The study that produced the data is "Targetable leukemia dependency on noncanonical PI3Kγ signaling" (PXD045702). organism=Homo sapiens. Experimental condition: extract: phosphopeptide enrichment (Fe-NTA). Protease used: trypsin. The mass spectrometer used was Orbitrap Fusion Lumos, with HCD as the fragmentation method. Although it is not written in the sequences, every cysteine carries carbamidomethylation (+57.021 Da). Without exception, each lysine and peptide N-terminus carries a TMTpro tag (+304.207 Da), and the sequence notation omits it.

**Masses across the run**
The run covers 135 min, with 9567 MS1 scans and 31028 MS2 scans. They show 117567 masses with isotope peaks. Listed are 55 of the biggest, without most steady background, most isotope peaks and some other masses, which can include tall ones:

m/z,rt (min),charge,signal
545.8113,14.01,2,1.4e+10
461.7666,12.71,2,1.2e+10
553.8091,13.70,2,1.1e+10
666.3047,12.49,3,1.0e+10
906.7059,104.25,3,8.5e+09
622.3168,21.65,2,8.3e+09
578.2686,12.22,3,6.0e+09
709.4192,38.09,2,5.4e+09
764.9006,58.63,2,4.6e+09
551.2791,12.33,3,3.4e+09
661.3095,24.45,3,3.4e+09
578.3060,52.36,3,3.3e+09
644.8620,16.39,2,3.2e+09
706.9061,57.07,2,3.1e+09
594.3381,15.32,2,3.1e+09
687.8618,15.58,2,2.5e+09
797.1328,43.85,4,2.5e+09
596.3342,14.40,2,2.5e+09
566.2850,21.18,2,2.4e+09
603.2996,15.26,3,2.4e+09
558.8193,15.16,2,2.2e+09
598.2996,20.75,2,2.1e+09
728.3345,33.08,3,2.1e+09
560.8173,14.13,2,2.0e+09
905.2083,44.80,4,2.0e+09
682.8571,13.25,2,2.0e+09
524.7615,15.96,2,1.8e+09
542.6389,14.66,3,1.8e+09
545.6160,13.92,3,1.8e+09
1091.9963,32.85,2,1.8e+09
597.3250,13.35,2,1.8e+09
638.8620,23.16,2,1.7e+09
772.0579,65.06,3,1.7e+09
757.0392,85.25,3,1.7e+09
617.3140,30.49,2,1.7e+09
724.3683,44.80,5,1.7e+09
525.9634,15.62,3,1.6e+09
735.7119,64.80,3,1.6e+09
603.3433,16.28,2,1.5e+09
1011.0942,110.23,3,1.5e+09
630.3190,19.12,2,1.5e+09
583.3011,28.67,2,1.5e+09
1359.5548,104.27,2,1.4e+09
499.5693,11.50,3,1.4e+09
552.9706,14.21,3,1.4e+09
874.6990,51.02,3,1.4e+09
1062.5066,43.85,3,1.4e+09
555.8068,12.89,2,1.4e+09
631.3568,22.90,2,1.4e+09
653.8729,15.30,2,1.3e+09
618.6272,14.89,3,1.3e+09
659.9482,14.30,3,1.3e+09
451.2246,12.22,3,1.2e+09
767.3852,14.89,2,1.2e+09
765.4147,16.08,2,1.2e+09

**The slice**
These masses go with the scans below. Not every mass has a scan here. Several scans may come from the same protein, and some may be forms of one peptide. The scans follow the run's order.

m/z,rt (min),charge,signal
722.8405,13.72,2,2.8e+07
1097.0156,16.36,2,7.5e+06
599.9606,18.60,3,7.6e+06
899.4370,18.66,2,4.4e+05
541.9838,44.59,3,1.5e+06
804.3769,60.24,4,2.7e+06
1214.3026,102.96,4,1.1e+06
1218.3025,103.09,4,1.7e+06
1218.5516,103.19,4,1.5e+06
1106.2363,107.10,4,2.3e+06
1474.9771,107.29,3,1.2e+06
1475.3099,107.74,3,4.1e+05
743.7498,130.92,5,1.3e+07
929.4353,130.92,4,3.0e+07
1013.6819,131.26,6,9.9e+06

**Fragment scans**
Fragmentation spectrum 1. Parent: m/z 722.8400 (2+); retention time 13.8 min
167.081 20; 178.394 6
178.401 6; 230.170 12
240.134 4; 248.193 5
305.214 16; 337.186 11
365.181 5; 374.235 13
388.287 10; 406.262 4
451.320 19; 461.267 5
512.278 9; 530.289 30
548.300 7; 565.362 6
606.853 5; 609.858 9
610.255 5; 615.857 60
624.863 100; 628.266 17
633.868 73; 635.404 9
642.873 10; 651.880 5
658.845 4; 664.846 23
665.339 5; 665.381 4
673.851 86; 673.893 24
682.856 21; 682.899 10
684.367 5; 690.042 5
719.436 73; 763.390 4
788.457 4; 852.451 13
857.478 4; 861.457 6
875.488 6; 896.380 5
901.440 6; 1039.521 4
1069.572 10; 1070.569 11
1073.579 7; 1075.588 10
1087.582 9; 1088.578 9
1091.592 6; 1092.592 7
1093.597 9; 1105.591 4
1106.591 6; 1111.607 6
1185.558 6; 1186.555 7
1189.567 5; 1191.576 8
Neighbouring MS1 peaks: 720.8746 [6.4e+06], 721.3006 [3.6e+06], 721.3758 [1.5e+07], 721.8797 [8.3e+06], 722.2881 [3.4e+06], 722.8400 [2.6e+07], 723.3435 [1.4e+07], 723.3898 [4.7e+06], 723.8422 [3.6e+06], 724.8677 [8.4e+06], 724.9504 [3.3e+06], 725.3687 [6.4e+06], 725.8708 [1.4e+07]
Candidate peptides:
1) S[+79.9663]SS[+79.9663]PGNK, 95%
Source protein: Probable ATP-dependent RNA helicase DDX46 (DDX46, Q7L014)
Labelled peaks:
167.081 20 = n/a; 178.394 6 = n/a
178.401 6 = n/a; 230.170 12 = n/a
240.134 4 = n/a; 248.193 5 = n/a
305.214 16 = whole tag; 337.186 11 = n/a
365.181 5 = n/a; 374.235 13 = n/a
388.287 10 = n/a; 406.262 4 = n/a
451.320 19 = y1; 461.267 5 = b2-H3PO4
512.278 9 = n/a; 530.289 30 = n/a
548.300 7 = n/a; 565.362 6 = y2
606.853 5 = n/a; 609.858 9 = n/a
610.255 5 = n/a; 615.857 60 = n/a
624.863 100 = n/a; 628.266 17 = b3-H3PO4
633.868 73 = n/a; 635.404 9 = n/a
642.873 10 = n/a; 651.880 5 = n/a
658.845 4 = n/a; 664.846 23 = n/a
665.339 5 = n/a; 665.381 4 = n/a
673.851 86 = precursor-H3PO4^2; 673.893 24 = n/a
682.856 21 = n/a; 682.899 10 = n/a
684.367 5 = n/a; 690.042 5 = n/a
719.436 73 = y4; 763.390 4 = n/a
788.457 4 = y5-H3PO4; 852.451 13 = n/a
857.478 4 = n/a; 861.457 6 = n/a
875.488 6 = y6-H3PO4; 896.380 5 = b6-H3PO4
901.440 6 = n/a; 1039.521 4 = n/a
1069.572 10 = n/a; 1070.569 11 = n/a
1073.579 7 = n/a; 1075.588 10 = n/a
1087.582 9 = n/a; 1088.578 9 = n/a
1091.592 6 = n/a; 1092.592 7 = n/a
1093.597 9 = n/a; 1105.591 4 = n/a
1106.591 6 = n/a; 1111.607 6 = n/a
1185.558 6 = n/a; 1186.555 7 = n/a
1189.567 5 = n/a; 1191.576 8 = n/a

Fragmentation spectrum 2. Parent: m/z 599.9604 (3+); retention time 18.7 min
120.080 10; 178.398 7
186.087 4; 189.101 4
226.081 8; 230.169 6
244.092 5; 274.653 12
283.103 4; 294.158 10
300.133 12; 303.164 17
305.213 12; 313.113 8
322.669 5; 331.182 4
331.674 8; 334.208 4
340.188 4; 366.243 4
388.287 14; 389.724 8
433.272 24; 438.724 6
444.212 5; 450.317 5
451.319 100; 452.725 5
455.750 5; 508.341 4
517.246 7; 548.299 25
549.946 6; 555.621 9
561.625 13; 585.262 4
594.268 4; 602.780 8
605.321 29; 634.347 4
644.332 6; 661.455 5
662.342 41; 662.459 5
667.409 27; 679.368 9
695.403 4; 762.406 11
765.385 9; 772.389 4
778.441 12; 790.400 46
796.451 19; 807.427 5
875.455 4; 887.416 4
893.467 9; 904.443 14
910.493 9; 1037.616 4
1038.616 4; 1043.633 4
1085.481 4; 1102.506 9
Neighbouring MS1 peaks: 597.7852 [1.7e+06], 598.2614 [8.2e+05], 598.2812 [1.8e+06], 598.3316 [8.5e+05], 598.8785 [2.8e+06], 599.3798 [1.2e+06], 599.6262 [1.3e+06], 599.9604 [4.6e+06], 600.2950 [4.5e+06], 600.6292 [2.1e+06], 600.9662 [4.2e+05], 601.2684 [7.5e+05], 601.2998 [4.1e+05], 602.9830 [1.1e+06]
Candidate peptides:
1) QDGGQNES[+79.9663]FK, 99%
Source protein: Probable ATP-dependent RNA helicase DDX46 (DDX46, Q7L014)
Labelled peaks:
120.080 10 = immonium F; 178.398 7 = n/a
186.087 4 = int(GQ); 189.101 4 = n/a
226.081 8 = int(NE-H2O); 230.169 6 = n/a
244.092 5 = int(NE); 274.653 12 = n/a
283.103 4 = n/a; 294.158 10 = n/a
300.133 12 = n/a; 303.164 17 = n/a
305.213 12 = whole tag; 313.113 8 = n/a
322.669 5 = n/a; 331.182 4 = n/a
331.674 8 = n/a; 334.208 4 = y3-H3PO4^2
340.188 4 = n/a; 366.243 4 = n/a
388.287 14 = n/a; 389.724 8 = n/a
433.272 24 = b1; 438.724 6 = n/a
444.212 5 = n/a; 450.317 5 = n/a
451.319 100 = y1; 452.725 5 = n/a
455.750 5 = y5-H3PO4^2; 508.341 4 = n/a
517.246 7 = n/a; 548.299 25 = b2
549.946 6 = n/a; 555.621 9 = n/a
561.625 13 = n/a; 585.262 4 = n/a
594.268 4 = n/a; 602.780 8 = n/a
605.321 29 = b3; 634.347 4 = a4
644.332 6 = b4-H2O; 661.455 5 = n/a
662.342 41 = b4; 662.459 5 = n/a
667.409 27 = y3-H3PO4; 679.368 9 = n/a
695.403 4 = n/a; 762.406 11 = a5
765.385 9 = y3; 772.389 4 = b5-H2O
778.441 12 = n/a; 790.400 46 = b5
796.451 19 = y4-H3PO4; 807.427 5 = n/a
875.455 4 = n/a; 887.416 4 = b6-NH3
893.467 9 = n/a; 904.443 14 = b6
910.493 9 = y5-H3PO4; 1037.616 4 = n/a
1038.616 4 = n/a; 1043.633 4 = n/a
1085.481 4 = n/a; 1102.506 9 = b8-H3PO4

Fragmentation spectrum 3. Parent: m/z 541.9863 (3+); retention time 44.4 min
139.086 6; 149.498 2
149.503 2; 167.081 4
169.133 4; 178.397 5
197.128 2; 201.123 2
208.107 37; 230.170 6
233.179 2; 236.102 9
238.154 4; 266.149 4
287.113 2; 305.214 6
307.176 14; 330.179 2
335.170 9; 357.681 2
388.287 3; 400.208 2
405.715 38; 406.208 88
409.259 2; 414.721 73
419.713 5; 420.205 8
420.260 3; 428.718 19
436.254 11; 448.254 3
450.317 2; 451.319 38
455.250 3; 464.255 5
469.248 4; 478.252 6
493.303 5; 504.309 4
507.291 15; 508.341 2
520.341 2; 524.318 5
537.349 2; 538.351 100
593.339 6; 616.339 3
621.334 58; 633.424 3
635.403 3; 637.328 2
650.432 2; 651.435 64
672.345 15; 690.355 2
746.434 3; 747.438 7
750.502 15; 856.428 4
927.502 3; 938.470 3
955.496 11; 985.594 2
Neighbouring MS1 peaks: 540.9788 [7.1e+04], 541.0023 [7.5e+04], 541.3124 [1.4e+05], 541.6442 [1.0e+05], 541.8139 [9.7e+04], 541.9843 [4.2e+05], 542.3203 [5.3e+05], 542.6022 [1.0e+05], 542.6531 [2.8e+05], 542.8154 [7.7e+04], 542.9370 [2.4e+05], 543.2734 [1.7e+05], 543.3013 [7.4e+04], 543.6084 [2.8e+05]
Candidate peptides: unassigned

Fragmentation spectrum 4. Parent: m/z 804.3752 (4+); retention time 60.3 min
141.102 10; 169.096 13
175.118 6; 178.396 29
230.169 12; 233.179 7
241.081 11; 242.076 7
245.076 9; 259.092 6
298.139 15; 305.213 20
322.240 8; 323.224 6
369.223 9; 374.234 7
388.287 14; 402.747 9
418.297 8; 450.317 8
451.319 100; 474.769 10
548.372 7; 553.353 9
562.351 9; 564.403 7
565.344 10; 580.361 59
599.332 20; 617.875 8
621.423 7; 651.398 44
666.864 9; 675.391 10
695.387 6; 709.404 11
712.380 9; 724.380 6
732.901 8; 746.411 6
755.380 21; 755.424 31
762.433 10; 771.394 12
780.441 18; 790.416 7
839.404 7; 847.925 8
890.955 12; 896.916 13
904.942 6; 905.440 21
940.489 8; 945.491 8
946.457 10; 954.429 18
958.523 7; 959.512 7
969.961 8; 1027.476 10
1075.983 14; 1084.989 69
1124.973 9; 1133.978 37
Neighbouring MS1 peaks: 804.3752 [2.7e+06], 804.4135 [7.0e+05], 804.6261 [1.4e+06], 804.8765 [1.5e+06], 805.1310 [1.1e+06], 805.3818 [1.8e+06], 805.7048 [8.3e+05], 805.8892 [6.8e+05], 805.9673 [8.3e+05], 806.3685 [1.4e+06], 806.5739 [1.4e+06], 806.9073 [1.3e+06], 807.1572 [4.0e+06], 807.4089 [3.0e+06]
Candidate peptides:
1) KWS[+79.9663]LEDDDDDEDDPAEAEK, 99%
Source protein: Probable ATP-dependent RNA helicase DDX46 (DDX46, Q7L014)
Labelled peaks:
141.102 10 = int(PA-CO); 169.096 13 = int(PA)
175.118 6 = n/a; 178.396 29 = n/a
230.169 12 = n/a; 233.179 7 = n/a
241.081 11 = n/a; 242.076 7 = n/a
245.076 9 = int(ED); 259.092 6 = n/a
298.139 15 = int(PAE); 305.213 20 = whole tag
322.240 8 = n/a; 323.224 6 = n/a
369.223 9 = n/a; 374.234 7 = n/a
388.287 14 = n/a; 402.747 9 = n/a
418.297 8 = n/a; 450.317 8 = n/a
451.319 100 = y1; 474.769 10 = y6^2
548.372 7 = n/a; 553.353 9 = b4-H3PO4^2
562.351 9 = y2-H2O; 564.403 7 = n/a
565.344 10 = n/a; 580.361 59 = y2
599.332 20 = n/a; 617.875 8 = b5-H3PO4^2
621.423 7 = n/a; 651.398 44 = y3
666.864 9 = b5^2; 675.391 10 = b6-H3PO4^2
695.387 6 = n/a; 709.404 11 = n/a
712.380 9 = n/a; 724.380 6 = b6^2
732.901 8 = b7-H3PO4^2; 746.411 6 = n/a
755.380 21 = n/a; 755.424 31 = n/a
762.433 10 = y4-H2O; 771.394 12 = n/a
780.441 18 = y4; 790.416 7 = b8-H3PO4^2
839.404 7 = b8^2; 847.925 8 = b9-H3PO4^2
890.955 12 = n/a; 896.916 13 = b9^2
904.942 6 = n/a; 905.440 21 = b10-H3PO4^2
940.489 8 = n/a; 945.491 8 = n/a
946.457 10 = n/a; 954.429 18 = b10^2
958.523 7 = n/a; 959.512 7 = n/a
969.961 8 = b11-H3PO4^2; 1027.476 10 = b12-H3PO4^2
1075.983 14 = n/a; 1084.989 69 = b13-H3PO4^2
1124.973 9 = b13-H2O^2; 1133.978 37 = b13^2

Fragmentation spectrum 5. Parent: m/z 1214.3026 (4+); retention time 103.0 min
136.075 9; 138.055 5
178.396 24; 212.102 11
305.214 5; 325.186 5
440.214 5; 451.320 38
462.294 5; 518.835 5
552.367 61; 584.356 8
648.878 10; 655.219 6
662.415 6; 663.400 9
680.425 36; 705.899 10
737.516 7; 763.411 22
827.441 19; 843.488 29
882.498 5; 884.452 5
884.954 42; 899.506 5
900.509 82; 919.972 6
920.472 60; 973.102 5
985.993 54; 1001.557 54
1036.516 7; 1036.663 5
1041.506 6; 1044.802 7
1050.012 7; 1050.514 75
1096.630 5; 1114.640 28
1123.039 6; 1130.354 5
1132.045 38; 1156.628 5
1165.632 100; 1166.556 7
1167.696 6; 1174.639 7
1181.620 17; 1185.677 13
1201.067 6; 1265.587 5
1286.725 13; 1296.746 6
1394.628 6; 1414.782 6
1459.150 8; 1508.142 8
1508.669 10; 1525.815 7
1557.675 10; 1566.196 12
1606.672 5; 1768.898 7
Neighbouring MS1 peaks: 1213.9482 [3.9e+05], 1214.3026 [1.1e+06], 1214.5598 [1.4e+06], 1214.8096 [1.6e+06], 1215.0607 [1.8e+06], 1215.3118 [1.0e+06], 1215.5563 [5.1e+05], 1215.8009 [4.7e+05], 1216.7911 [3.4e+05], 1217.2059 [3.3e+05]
Candidate peptides:
1) KGELMENDQDAMEYS[+79.9663]S[+79.9663]EEEEVDLQTALTGYQTK, 90%
Source protein: Probable ATP-dependent RNA helicase DDX46 (DDX46, Q7L014)
Labelled peaks:
136.075 9 = immonium Y; 138.055 5 = n/a
178.396 24 = n/a; 212.102 11 = n/a
305.214 5 = whole tag; 325.186 5 = n/a
440.214 5 = n/a; 451.320 38 = y1
462.294 5 = b3^2; 518.835 5 = b4^2
552.367 61 = y2; 584.356 8 = b5^2
648.878 10 = b6^2; 655.219 6 = n/a
662.415 6 = y3-H2O; 663.400 9 = y3-NH3
680.425 36 = y3; 705.899 10 = b7^2
737.516 7 = b1; 763.411 22 = b8^2
827.441 19 = b9^2; 843.488 29 = y4
882.498 5 = y5-H2O; 884.452 5 = n/a
884.954 42 = b10^2; 899.506 5 = n/a
900.509 82 = y5; 919.972 6 = n/a
920.472 60 = b11^2; 973.102 5 = n/a
985.993 54 = b12^2; 1001.557 54 = y6
1036.516 7 = n/a; 1036.663 5 = b4
1041.506 6 = b13-H2O^2; 1044.802 7 = n/a
1050.012 7 = n/a; 1050.514 75 = b13^2
1096.630 5 = y7-H2O; 1114.640 28 = y7
1123.039 6 = b14-H2O^2; 1130.354 5 = n/a
1132.045 38 = b14^2; 1156.628 5 = n/a
1165.632 100 = n/a; 1166.556 7 = b15-H3PO4^2
1167.696 6 = b5; 1174.639 7 = n/a
1181.620 17 = n/a; 1185.677 13 = y8
1201.067 6 = n/a; 1265.587 5 = n/a
1286.725 13 = y9; 1296.746 6 = b6
1394.628 6 = n/a; 1414.782 6 = y10
1459.150 8 = y22-H3PO4^2; 1508.142 8 = y22^2
1508.669 10 = n/a; 1525.815 7 = b8
1557.675 10 = b21-H3PO4^2; 1566.196 12 = n/a
1606.672 5 = b21^2; 1768.898 7 = b10

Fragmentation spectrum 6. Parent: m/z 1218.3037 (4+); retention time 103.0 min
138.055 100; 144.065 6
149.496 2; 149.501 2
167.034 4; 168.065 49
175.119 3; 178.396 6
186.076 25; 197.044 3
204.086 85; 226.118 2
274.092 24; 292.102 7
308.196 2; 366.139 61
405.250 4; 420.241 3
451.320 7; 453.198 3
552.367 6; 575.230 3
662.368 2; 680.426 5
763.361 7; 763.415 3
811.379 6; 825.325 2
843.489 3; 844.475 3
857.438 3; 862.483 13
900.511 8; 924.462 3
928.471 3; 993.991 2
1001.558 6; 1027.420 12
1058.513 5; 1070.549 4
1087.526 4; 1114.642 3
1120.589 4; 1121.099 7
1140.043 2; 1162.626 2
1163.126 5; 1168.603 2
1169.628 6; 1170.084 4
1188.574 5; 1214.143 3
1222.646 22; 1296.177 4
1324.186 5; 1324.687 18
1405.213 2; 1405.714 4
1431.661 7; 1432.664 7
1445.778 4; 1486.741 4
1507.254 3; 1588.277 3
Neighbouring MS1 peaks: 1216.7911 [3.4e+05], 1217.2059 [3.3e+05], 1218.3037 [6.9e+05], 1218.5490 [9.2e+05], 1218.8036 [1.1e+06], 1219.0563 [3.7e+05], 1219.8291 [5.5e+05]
Candidate peptides:
1) KGELM[+15.9949]ENDQDAMEYS[+79.9663]S[+79.9663]EEEEVDLQTALTGYQTK, 30%
2) KGELMENDQDAM[+15.9949]EYSS[+79.9663]EEEEVDLQT[+79.9663]ALTGYQTK, 20%
3) KGELMENDQDAM[+15.9949]EYS[+79.9663]S[+79.9663]EEEEVDLQTALTGYQTK, 20%
4) KGELMENDQDAM[+15.9949]EYS[+79.9663]SEEEEVDLQT[+79.9663]ALTGYQTK, 15%
Source protein: Probable ATP-dependent RNA helicase DDX46 (DDX46, Q7L014)
Labelled peaks (best match):
138.055 100 = n/a; 144.065 6 = n/a
149.496 2 = n/a; 149.501 2 = n/a
167.034 4 = n/a; 168.065 49 = n/a
175.119 3 = n/a; 178.396 6 = n/a
186.076 25 = n/a; 197.044 3 = n/a
204.086 85 = n/a; 226.118 2 = n/a
274.092 24 = n/a; 292.102 7 = n/a
308.196 2 = n/a; 366.139 61 = n/a
405.250 4 = n/a; 420.241 3 = n/a
451.320 7 = y1; 453.198 3 = n/a
552.367 6 = y2; 575.230 3 = n/a
662.368 2 = n/a; 680.426 5 = y3
763.361 7 = n/a; 763.415 3 = n/a
811.379 6 = n/a; 825.325 2 = n/a
843.489 3 = y4; 844.475 3 = n/a
857.438 3 = n/a; 862.483 13 = y13-H2O^2
900.511 8 = y5; 924.462 3 = n/a
928.471 3 = b11^2; 993.991 2 = b12^2
1001.558 6 = y6; 1027.420 12 = n/a
1058.513 5 = b13^2; 1070.549 4 = n/a
1087.526 4 = n/a; 1114.642 3 = y7
1120.589 4 = n/a; 1121.099 7 = n/a
1140.043 2 = b14^2; 1162.626 2 = n/a
1163.126 5 = n/a; 1168.603 2 = n/a
1169.628 6 = n/a; 1170.084 4 = n/a
1188.574 5 = n/a; 1214.143 3 = n/a
1222.646 22 = n/a; 1296.177 4 = n/a
1324.186 5 = n/a; 1324.687 18 = n/a
1405.213 2 = n/a; 1405.714 4 = n/a
1431.661 7 = n/a; 1432.664 7 = n/a
1445.778 4 = n/a; 1486.741 4 = n/a
1507.254 3 = n/a; 1588.277 3 = n/a

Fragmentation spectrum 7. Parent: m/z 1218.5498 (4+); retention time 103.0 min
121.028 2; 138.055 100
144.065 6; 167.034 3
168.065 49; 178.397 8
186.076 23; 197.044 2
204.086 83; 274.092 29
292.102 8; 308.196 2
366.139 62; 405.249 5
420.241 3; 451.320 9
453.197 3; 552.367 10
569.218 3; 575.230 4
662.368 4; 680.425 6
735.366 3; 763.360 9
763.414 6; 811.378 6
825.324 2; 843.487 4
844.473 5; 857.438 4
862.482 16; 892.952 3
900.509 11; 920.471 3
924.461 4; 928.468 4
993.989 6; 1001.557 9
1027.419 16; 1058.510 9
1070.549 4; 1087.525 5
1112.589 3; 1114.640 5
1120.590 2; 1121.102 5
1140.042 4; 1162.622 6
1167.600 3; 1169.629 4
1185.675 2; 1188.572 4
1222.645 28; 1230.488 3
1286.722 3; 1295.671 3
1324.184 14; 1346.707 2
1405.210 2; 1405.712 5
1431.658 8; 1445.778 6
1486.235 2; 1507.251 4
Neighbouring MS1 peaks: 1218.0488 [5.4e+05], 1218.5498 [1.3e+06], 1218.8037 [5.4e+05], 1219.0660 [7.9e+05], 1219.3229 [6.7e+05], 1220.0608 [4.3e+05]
Candidate peptides:
1) KGELM[+15.9949]ENDQDAMEYS[+79.9663]S[+79.9663]EEEEVDLQ[+0.9840]TALTGYQTK, 35%
2) KGELM[+15.9949]ENDQDAMEYS[+79.9663]S[+79.9663]EEEEVDLQTALTGYQTK at M+1, 35%
3) KGELMENDQDAM[+15.9949]EYS[+79.9663]S[+79.9663]EEEEVDLQTALTGYQTK at M+1, 10%
Source protein: Probable ATP-dependent RNA helicase DDX46 (DDX46, Q7L014)
Labelled peaks (best match):
121.028 2 = n/a; 138.055 100 = n/a
144.065 6 = n/a; 167.034 3 = n/a
168.065 49 = n/a; 178.397 8 = n/a
186.076 23 = n/a; 197.044 2 = n/a
204.086 83 = n/a; 274.092 29 = n/a
292.102 8 = n/a; 308.196 2 = n/a
366.139 62 = n/a; 405.249 5 = n/a
420.241 3 = n/a; 451.320 9 = y1
453.197 3 = n/a; 552.367 10 = y2
569.218 3 = n/a; 575.230 4 = n/a
662.368 4 = n/a; 680.425 6 = y3
735.366 3 = n/a; 763.360 9 = n/a
763.414 6 = n/a; 811.378 6 = n/a
825.324 2 = n/a; 843.487 4 = y4
844.473 5 = n/a; 857.438 4 = n/a
862.482 16 = n/a; 892.952 3 = b10^2
900.509 11 = y5; 920.471 3 = n/a
924.461 4 = n/a; 928.468 4 = b11^2
993.989 6 = b12^2; 1001.557 9 = y6
1027.419 16 = n/a; 1058.510 9 = b13^2
1070.549 4 = n/a; 1087.525 5 = n/a
1112.589 3 = n/a; 1114.640 5 = y7
1120.590 2 = n/a; 1121.102 5 = n/a
1140.042 4 = b14^2; 1162.622 6 = n/a
1167.600 3 = n/a; 1169.629 4 = n/a
1185.675 2 = y8; 1188.572 4 = n/a
1222.645 28 = n/a; 1230.488 3 = n/a
1286.722 3 = y9; 1295.671 3 = n/a
1324.184 14 = n/a; 1346.707 2 = n/a
1405.210 2 = n/a; 1405.712 5 = n/a
1431.658 8 = n/a; 1445.778 6 = n/a
1486.235 2 = n/a; 1507.251 4 = n/a

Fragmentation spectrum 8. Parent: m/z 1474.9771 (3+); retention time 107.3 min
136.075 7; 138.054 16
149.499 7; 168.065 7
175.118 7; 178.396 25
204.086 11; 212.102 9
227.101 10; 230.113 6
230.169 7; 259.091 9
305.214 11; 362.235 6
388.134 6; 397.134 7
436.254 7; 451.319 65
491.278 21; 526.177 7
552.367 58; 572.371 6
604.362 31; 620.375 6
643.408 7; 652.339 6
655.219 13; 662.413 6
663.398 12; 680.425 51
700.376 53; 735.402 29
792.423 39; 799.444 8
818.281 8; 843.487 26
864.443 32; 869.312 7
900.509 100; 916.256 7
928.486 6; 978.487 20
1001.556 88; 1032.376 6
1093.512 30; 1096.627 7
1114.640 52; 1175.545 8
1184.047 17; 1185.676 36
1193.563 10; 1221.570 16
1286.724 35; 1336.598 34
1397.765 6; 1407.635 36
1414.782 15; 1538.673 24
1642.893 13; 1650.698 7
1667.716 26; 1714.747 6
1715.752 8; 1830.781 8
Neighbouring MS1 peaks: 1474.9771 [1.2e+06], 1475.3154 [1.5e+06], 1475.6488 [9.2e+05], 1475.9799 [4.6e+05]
Candidate peptides:
1) GELMENDQDAMEYS[+79.9663]S[+79.9663]EEEEVDLQTALTGYQTK at M+1, 90%
Source protein: Probable ATP-dependent RNA helicase DDX46 (DDX46, Q7L014)
Labelled peaks:
136.075 7 = immonium Y; 138.054 16 = n/a
149.499 7 = n/a; 168.065 7 = n/a
175.118 7 = n/a; 178.396 25 = n/a
204.086 11 = n/a; 212.102 9 = int(QT-H2O)
227.101 10 = n/a; 230.113 6 = int(QT)
230.169 7 = n/a; 259.091 9 = int(EE)
305.214 11 = whole tag; 362.235 6 = b1
388.134 6 = int(EEE); 397.134 7 = n/a
436.254 7 = n/a; 451.319 65 = y1
491.278 21 = b2; 526.177 7 = n/a
552.367 58 = y2; 572.371 6 = n/a
604.362 31 = b3; 620.375 6 = n/a
643.408 7 = n/a; 652.339 6 = n/a
655.219 13 = n/a; 662.413 6 = y3-H2O
663.398 12 = y3-NH3; 680.425 51 = y3
700.376 53 = n/a; 735.402 29 = b4
792.423 39 = n/a; 799.444 8 = n/a
818.281 8 = n/a; 843.487 26 = y4
864.443 32 = b5; 869.312 7 = n/a
900.509 100 = y5; 916.256 7 = n/a
928.486 6 = n/a; 978.487 20 = b6
1001.556 88 = y6; 1032.376 6 = n/a
1093.512 30 = b7; 1096.627 7 = y7-H2O
1114.640 52 = y7; 1175.545 8 = n/a
1184.047 17 = n/a; 1185.676 36 = y8
1193.563 10 = n/a; 1221.570 16 = b8
1286.724 35 = y9; 1336.598 34 = b9
1397.765 6 = y10-NH3; 1407.635 36 = b10
1414.782 15 = y10; 1538.673 24 = b11
1642.893 13 = y12; 1650.698 7 = b12-NH3
1667.716 26 = b12; 1714.747 6 = n/a
1715.752 8 = n/a; 1830.781 8 = b13

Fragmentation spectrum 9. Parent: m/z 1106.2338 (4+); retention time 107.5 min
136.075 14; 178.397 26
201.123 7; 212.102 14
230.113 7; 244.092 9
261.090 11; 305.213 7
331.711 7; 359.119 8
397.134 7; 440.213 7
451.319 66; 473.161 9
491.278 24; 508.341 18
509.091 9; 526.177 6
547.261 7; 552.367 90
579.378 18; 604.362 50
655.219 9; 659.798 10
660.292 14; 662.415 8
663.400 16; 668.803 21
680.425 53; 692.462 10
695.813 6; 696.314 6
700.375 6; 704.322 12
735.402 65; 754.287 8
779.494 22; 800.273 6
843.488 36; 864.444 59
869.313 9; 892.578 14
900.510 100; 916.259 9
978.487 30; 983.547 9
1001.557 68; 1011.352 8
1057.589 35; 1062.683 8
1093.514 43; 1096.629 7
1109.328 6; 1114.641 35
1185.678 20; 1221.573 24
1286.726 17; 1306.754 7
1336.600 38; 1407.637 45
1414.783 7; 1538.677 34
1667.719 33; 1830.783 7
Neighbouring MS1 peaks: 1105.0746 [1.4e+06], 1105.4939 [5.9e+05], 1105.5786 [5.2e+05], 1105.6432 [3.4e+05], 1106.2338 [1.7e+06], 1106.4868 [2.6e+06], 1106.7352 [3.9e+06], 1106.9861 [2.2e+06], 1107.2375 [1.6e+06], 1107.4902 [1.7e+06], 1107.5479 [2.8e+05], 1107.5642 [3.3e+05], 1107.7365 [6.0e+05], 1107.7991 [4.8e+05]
Relative to scan 5, the neutral mass is about 432.28 Da lighter. Recurring here: scan 5's y3, y4, y5, y6, y7, y8, y9 and y10. Shifted by that mass: scan 5's b10 to 1336.600 (b9 here).
Candidate peptides:
1) GELMENDQDAMEYS[+79.9663]S[+79.9663]EEEEVDLQTALTGYQTK, 90%
Source protein: Probable ATP-dependent RNA helicase DDX46 (DDX46, Q7L014)
Labelled peaks:
136.075 14 = immonium Y; 178.397 26 = n/a
201.123 7 = n/a; 212.102 14 = int(QT-H2O)
230.113 7 = int(QT); 244.092 9 = int(EN)
261.090 11 = int(ME); 305.213 7 = whole tag
331.711 7 = y3-H2O^2; 359.119 8 = int(END)
397.134 7 = n/a; 440.213 7 = n/a
451.319 66 = y1; 473.161 9 = int(NDQD)
491.278 24 = b2; 508.341 18 = n/a
509.091 9 = n/a; 526.177 6 = n/a
547.261 7 = n/a; 552.367 90 = y2
579.378 18 = n/a; 604.362 50 = b3
655.219 9 = n/a; 659.798 10 = n/a
660.292 14 = n/a; 662.415 8 = y3-H2O
663.400 16 = y3-NH3; 668.803 21 = n/a
680.425 53 = y3; 692.462 10 = n/a
695.813 6 = n/a; 696.314 6 = n/a
700.375 6 = n/a; 704.322 12 = n/a
735.402 65 = b4; 754.287 8 = n/a
779.494 22 = n/a; 800.273 6 = n/a
843.488 36 = y4; 864.444 59 = b5
869.313 9 = n/a; 892.578 14 = n/a
900.510 100 = y5; 916.259 9 = n/a
978.487 30 = b6; 983.547 9 = y6-H2O
1001.557 68 = y6; 1011.352 8 = n/a
1057.589 35 = n/a; 1062.683 8 = n/a
1093.514 43 = b7; 1096.629 7 = y7-H2O
1109.328 6 = n/a; 1114.641 35 = y7
1185.678 20 = y8; 1221.573 24 = b8
1286.726 17 = y9; 1306.754 7 = n/a
1336.600 38 = b9; 1407.637 45 = b10
1414.783 7 = y10; 1538.677 34 = b11
1667.719 33 = b12; 1830.783 7 = b13

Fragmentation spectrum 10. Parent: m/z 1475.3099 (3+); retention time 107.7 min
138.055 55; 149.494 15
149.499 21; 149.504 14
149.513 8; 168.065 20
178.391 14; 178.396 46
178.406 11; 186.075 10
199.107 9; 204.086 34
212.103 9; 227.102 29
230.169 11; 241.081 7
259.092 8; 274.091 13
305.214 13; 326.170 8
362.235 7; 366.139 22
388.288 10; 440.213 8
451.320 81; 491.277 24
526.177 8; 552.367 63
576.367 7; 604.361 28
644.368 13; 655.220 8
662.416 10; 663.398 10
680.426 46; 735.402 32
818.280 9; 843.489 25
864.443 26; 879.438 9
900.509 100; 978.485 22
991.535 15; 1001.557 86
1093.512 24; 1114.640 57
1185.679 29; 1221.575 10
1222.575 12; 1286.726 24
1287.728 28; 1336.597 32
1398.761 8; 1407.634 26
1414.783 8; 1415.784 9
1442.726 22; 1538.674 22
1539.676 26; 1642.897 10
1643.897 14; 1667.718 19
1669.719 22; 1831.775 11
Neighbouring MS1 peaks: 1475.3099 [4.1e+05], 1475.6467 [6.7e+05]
Candidate peptides:
1) GELMENDQDAMEYS[+79.9663]S[+79.9663]EEEEVDLQTALTGYQTK at M+2, 75%
2) GELMENDQDAMEY[+79.9663]S[+79.9663]SEEEEVDLQTALTGYQTK at M+2, 10%
3) GELMENDQDAMEY[+79.9663]SS[+79.9663]EEEEVDLQTALTGYQTK at M+2, 10%
Source protein: Probable ATP-dependent RNA helicase DDX46 (DDX46, Q7L014)
Labelled peaks (best match):
138.055 55 = n/a; 149.494 15 = n/a
149.499 21 = n/a; 149.504 14 = n/a
149.513 8 = n/a; 168.065 20 = n/a
178.391 14 = n/a; 178.396 46 = n/a
178.406 11 = n/a; 186.075 10 = n/a
199.107 9 = n/a; 204.086 34 = n/a
212.103 9 = n/a; 227.102 29 = n/a
230.169 11 = n/a; 241.081 7 = int(EE-H2O)
259.092 8 = int(EE); 274.091 13 = n/a
305.214 13 = whole tag; 326.170 8 = n/a
362.235 7 = b1; 366.139 22 = n/a
388.288 10 = n/a; 440.213 8 = n/a
451.320 81 = y1; 491.277 24 = b2
526.177 8 = n/a; 552.367 63 = y2
576.367 7 = a3; 604.361 28 = b3
644.368 13 = n/a; 655.220 8 = n/a
662.416 10 = y3-H2O; 663.398 10 = y3-NH3
680.426 46 = y3; 735.402 32 = b4
818.280 9 = n/a; 843.489 25 = y4
864.443 26 = b5; 879.438 9 = n/a
900.509 100 = y5; 978.485 22 = b6
991.535 15 = n/a; 1001.557 86 = y6
1093.512 24 = b7; 1114.640 57 = y7
1185.679 29 = y8; 1221.575 10 = b8
1222.575 12 = b8 M+1; 1286.726 24 = y9
1287.728 28 = y9 M+1; 1336.597 32 = b9
1398.761 8 = n/a; 1407.634 26 = b10
1414.783 8 = y10; 1415.784 9 = y10 M+1
1442.726 22 = n/a; 1538.674 22 = b11
1539.676 26 = b11 M+1; 1642.897 10 = y12
1643.897 14 = y12 M+1; 1667.718 19 = b12
1669.719 22 = n/a; 1831.775 11 = n/a

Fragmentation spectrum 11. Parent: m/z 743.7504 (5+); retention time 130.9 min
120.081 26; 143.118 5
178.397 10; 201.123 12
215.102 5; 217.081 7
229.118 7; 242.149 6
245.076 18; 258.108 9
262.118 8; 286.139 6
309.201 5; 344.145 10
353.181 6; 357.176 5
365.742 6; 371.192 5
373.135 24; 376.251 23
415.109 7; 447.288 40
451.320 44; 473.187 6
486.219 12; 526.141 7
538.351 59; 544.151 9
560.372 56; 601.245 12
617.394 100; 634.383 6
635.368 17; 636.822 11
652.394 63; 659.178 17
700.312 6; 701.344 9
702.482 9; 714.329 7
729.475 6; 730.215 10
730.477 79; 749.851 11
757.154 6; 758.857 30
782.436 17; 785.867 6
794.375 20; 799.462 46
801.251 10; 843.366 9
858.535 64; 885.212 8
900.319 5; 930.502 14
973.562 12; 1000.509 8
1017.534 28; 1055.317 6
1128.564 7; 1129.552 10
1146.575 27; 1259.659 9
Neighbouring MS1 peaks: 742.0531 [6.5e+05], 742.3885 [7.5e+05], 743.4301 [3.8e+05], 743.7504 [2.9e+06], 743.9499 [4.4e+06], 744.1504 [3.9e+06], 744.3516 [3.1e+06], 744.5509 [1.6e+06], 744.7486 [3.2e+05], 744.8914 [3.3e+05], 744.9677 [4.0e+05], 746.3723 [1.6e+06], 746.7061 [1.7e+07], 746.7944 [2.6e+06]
Candidate peptides:
1) AALGLQDS[+79.9663]DDEDAAVDIDEQIESMFNSK, 99%
Source protein: Probable ATP-dependent RNA helicase DDX46 (DDX46, Q7L014)
Labelled peaks:
120.081 26 = immonium F; 143.118 5 = n/a
178.397 10 = n/a; 201.123 12 = int(DI-CO)
215.102 5 = int(VD); 217.081 7 = int(ES)
229.118 7 = int(DI); 242.149 6 = int(LQ)
245.076 18 = int(DE); 258.108 9 = int(EQ)
262.118 8 = int(FN); 286.139 6 = int(AVD)
309.201 5 = n/a; 344.145 10 = int(DID)
353.181 6 = int(EQI-H2O); 357.176 5 = int(LQD)
365.742 6 = n/a; 371.192 5 = int(EQI)
373.135 24 = int(DEQ); 376.251 23 = b1
415.109 7 = n/a; 447.288 40 = b2
451.320 44 = y1; 473.187 6 = int(DIDE)
486.219 12 = int(IDEQ); 526.141 7 = n/a
538.351 59 = y2; 544.151 9 = n/a
560.372 56 = b3; 601.245 12 = n/a
617.394 100 = b4; 634.383 6 = y3-H2O
635.368 17 = y3-NH3; 636.822 11 = n/a
652.394 63 = y3; 659.178 17 = n/a
700.312 6 = n/a; 701.344 9 = n/a
702.482 9 = a5; 714.329 7 = n/a
729.475 6 = n/a; 730.215 10 = n/a
730.477 79 = b5; 749.851 11 = n/a
757.154 6 = n/a; 758.857 30 = n/a
782.436 17 = y4-NH3; 785.867 6 = n/a
794.375 20 = n/a; 799.462 46 = y4
801.251 10 = n/a; 843.366 9 = n/a
858.535 64 = b6; 885.212 8 = n/a
900.319 5 = n/a; 930.502 14 = y5
973.562 12 = b7; 1000.509 8 = y6-NH3
1017.534 28 = y6; 1055.317 6 = n/a
1128.564 7 = y7-H2O; 1129.552 10 = y7-NH3
1146.575 27 = y7; 1259.659 9 = y8

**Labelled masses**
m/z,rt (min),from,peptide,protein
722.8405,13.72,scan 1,S[+79.9663]SS[+79.9663]PGNK,DDX46
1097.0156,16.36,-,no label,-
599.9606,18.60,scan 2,QDGGQNES[+79.9663]FK,DDX46
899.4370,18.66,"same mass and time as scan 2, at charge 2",QDGGQNES[+79.9663]FK,DDX46
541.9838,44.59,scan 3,no label,-
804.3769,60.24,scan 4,KWS[+79.9663]LEDDDDDEDDPAEAEK,DDX46
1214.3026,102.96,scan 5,KGELMENDQDAMEYS[+79.9663]S[+79.9663]EEEEVDLQTALTGYQTK,DDX46
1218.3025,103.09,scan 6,KGELM[+15.9949]ENDQDAMEYS[+79.9663]S[+79.9663]EEEEVDLQTALTGYQTK (site uncertain),DDX46
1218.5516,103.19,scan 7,KGELM[+15.9949]ENDQDAMEYS[+79.9663]S[+79.9663]EEEEVDLQ[+0.9840]TALTGYQTK (modification uncertain),DDX46
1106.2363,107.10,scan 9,GELMENDQDAMEYS[+79.9663]S[+79.9663]EEEEVDLQTALTGYQTK,DDX46
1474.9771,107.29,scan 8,GELMENDQDAMEYS[+79.9663]S[+79.9663]EEEEVDLQTALTGYQTK at M+1,DDX46
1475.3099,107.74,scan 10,GELMENDQDAMEYS[+79.9663]S[+79.9663]EEEEVDLQTALTGYQTK at M+2 (site uncertain),DDX46
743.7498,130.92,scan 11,AALGLQDS[+79.9663]DDEDAAVDIDEQIESMFNSK,DDX46
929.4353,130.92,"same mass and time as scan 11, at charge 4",AALGLQDS[+79.9663]DDEDAAVDIDEQIESMFNSK,DDX46
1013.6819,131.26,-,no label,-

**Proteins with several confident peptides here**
- Scans 1, 2, 4, 5, 6, 7, 8, 9, 10 and 11: 6 peptides of Probable ATP-dependent RNA helicase DDX46 (DDX46, Q7L014). These scans cover residues 104-110, 197-215, 281-313, 797-824 and 921-930 of its 1031 residues.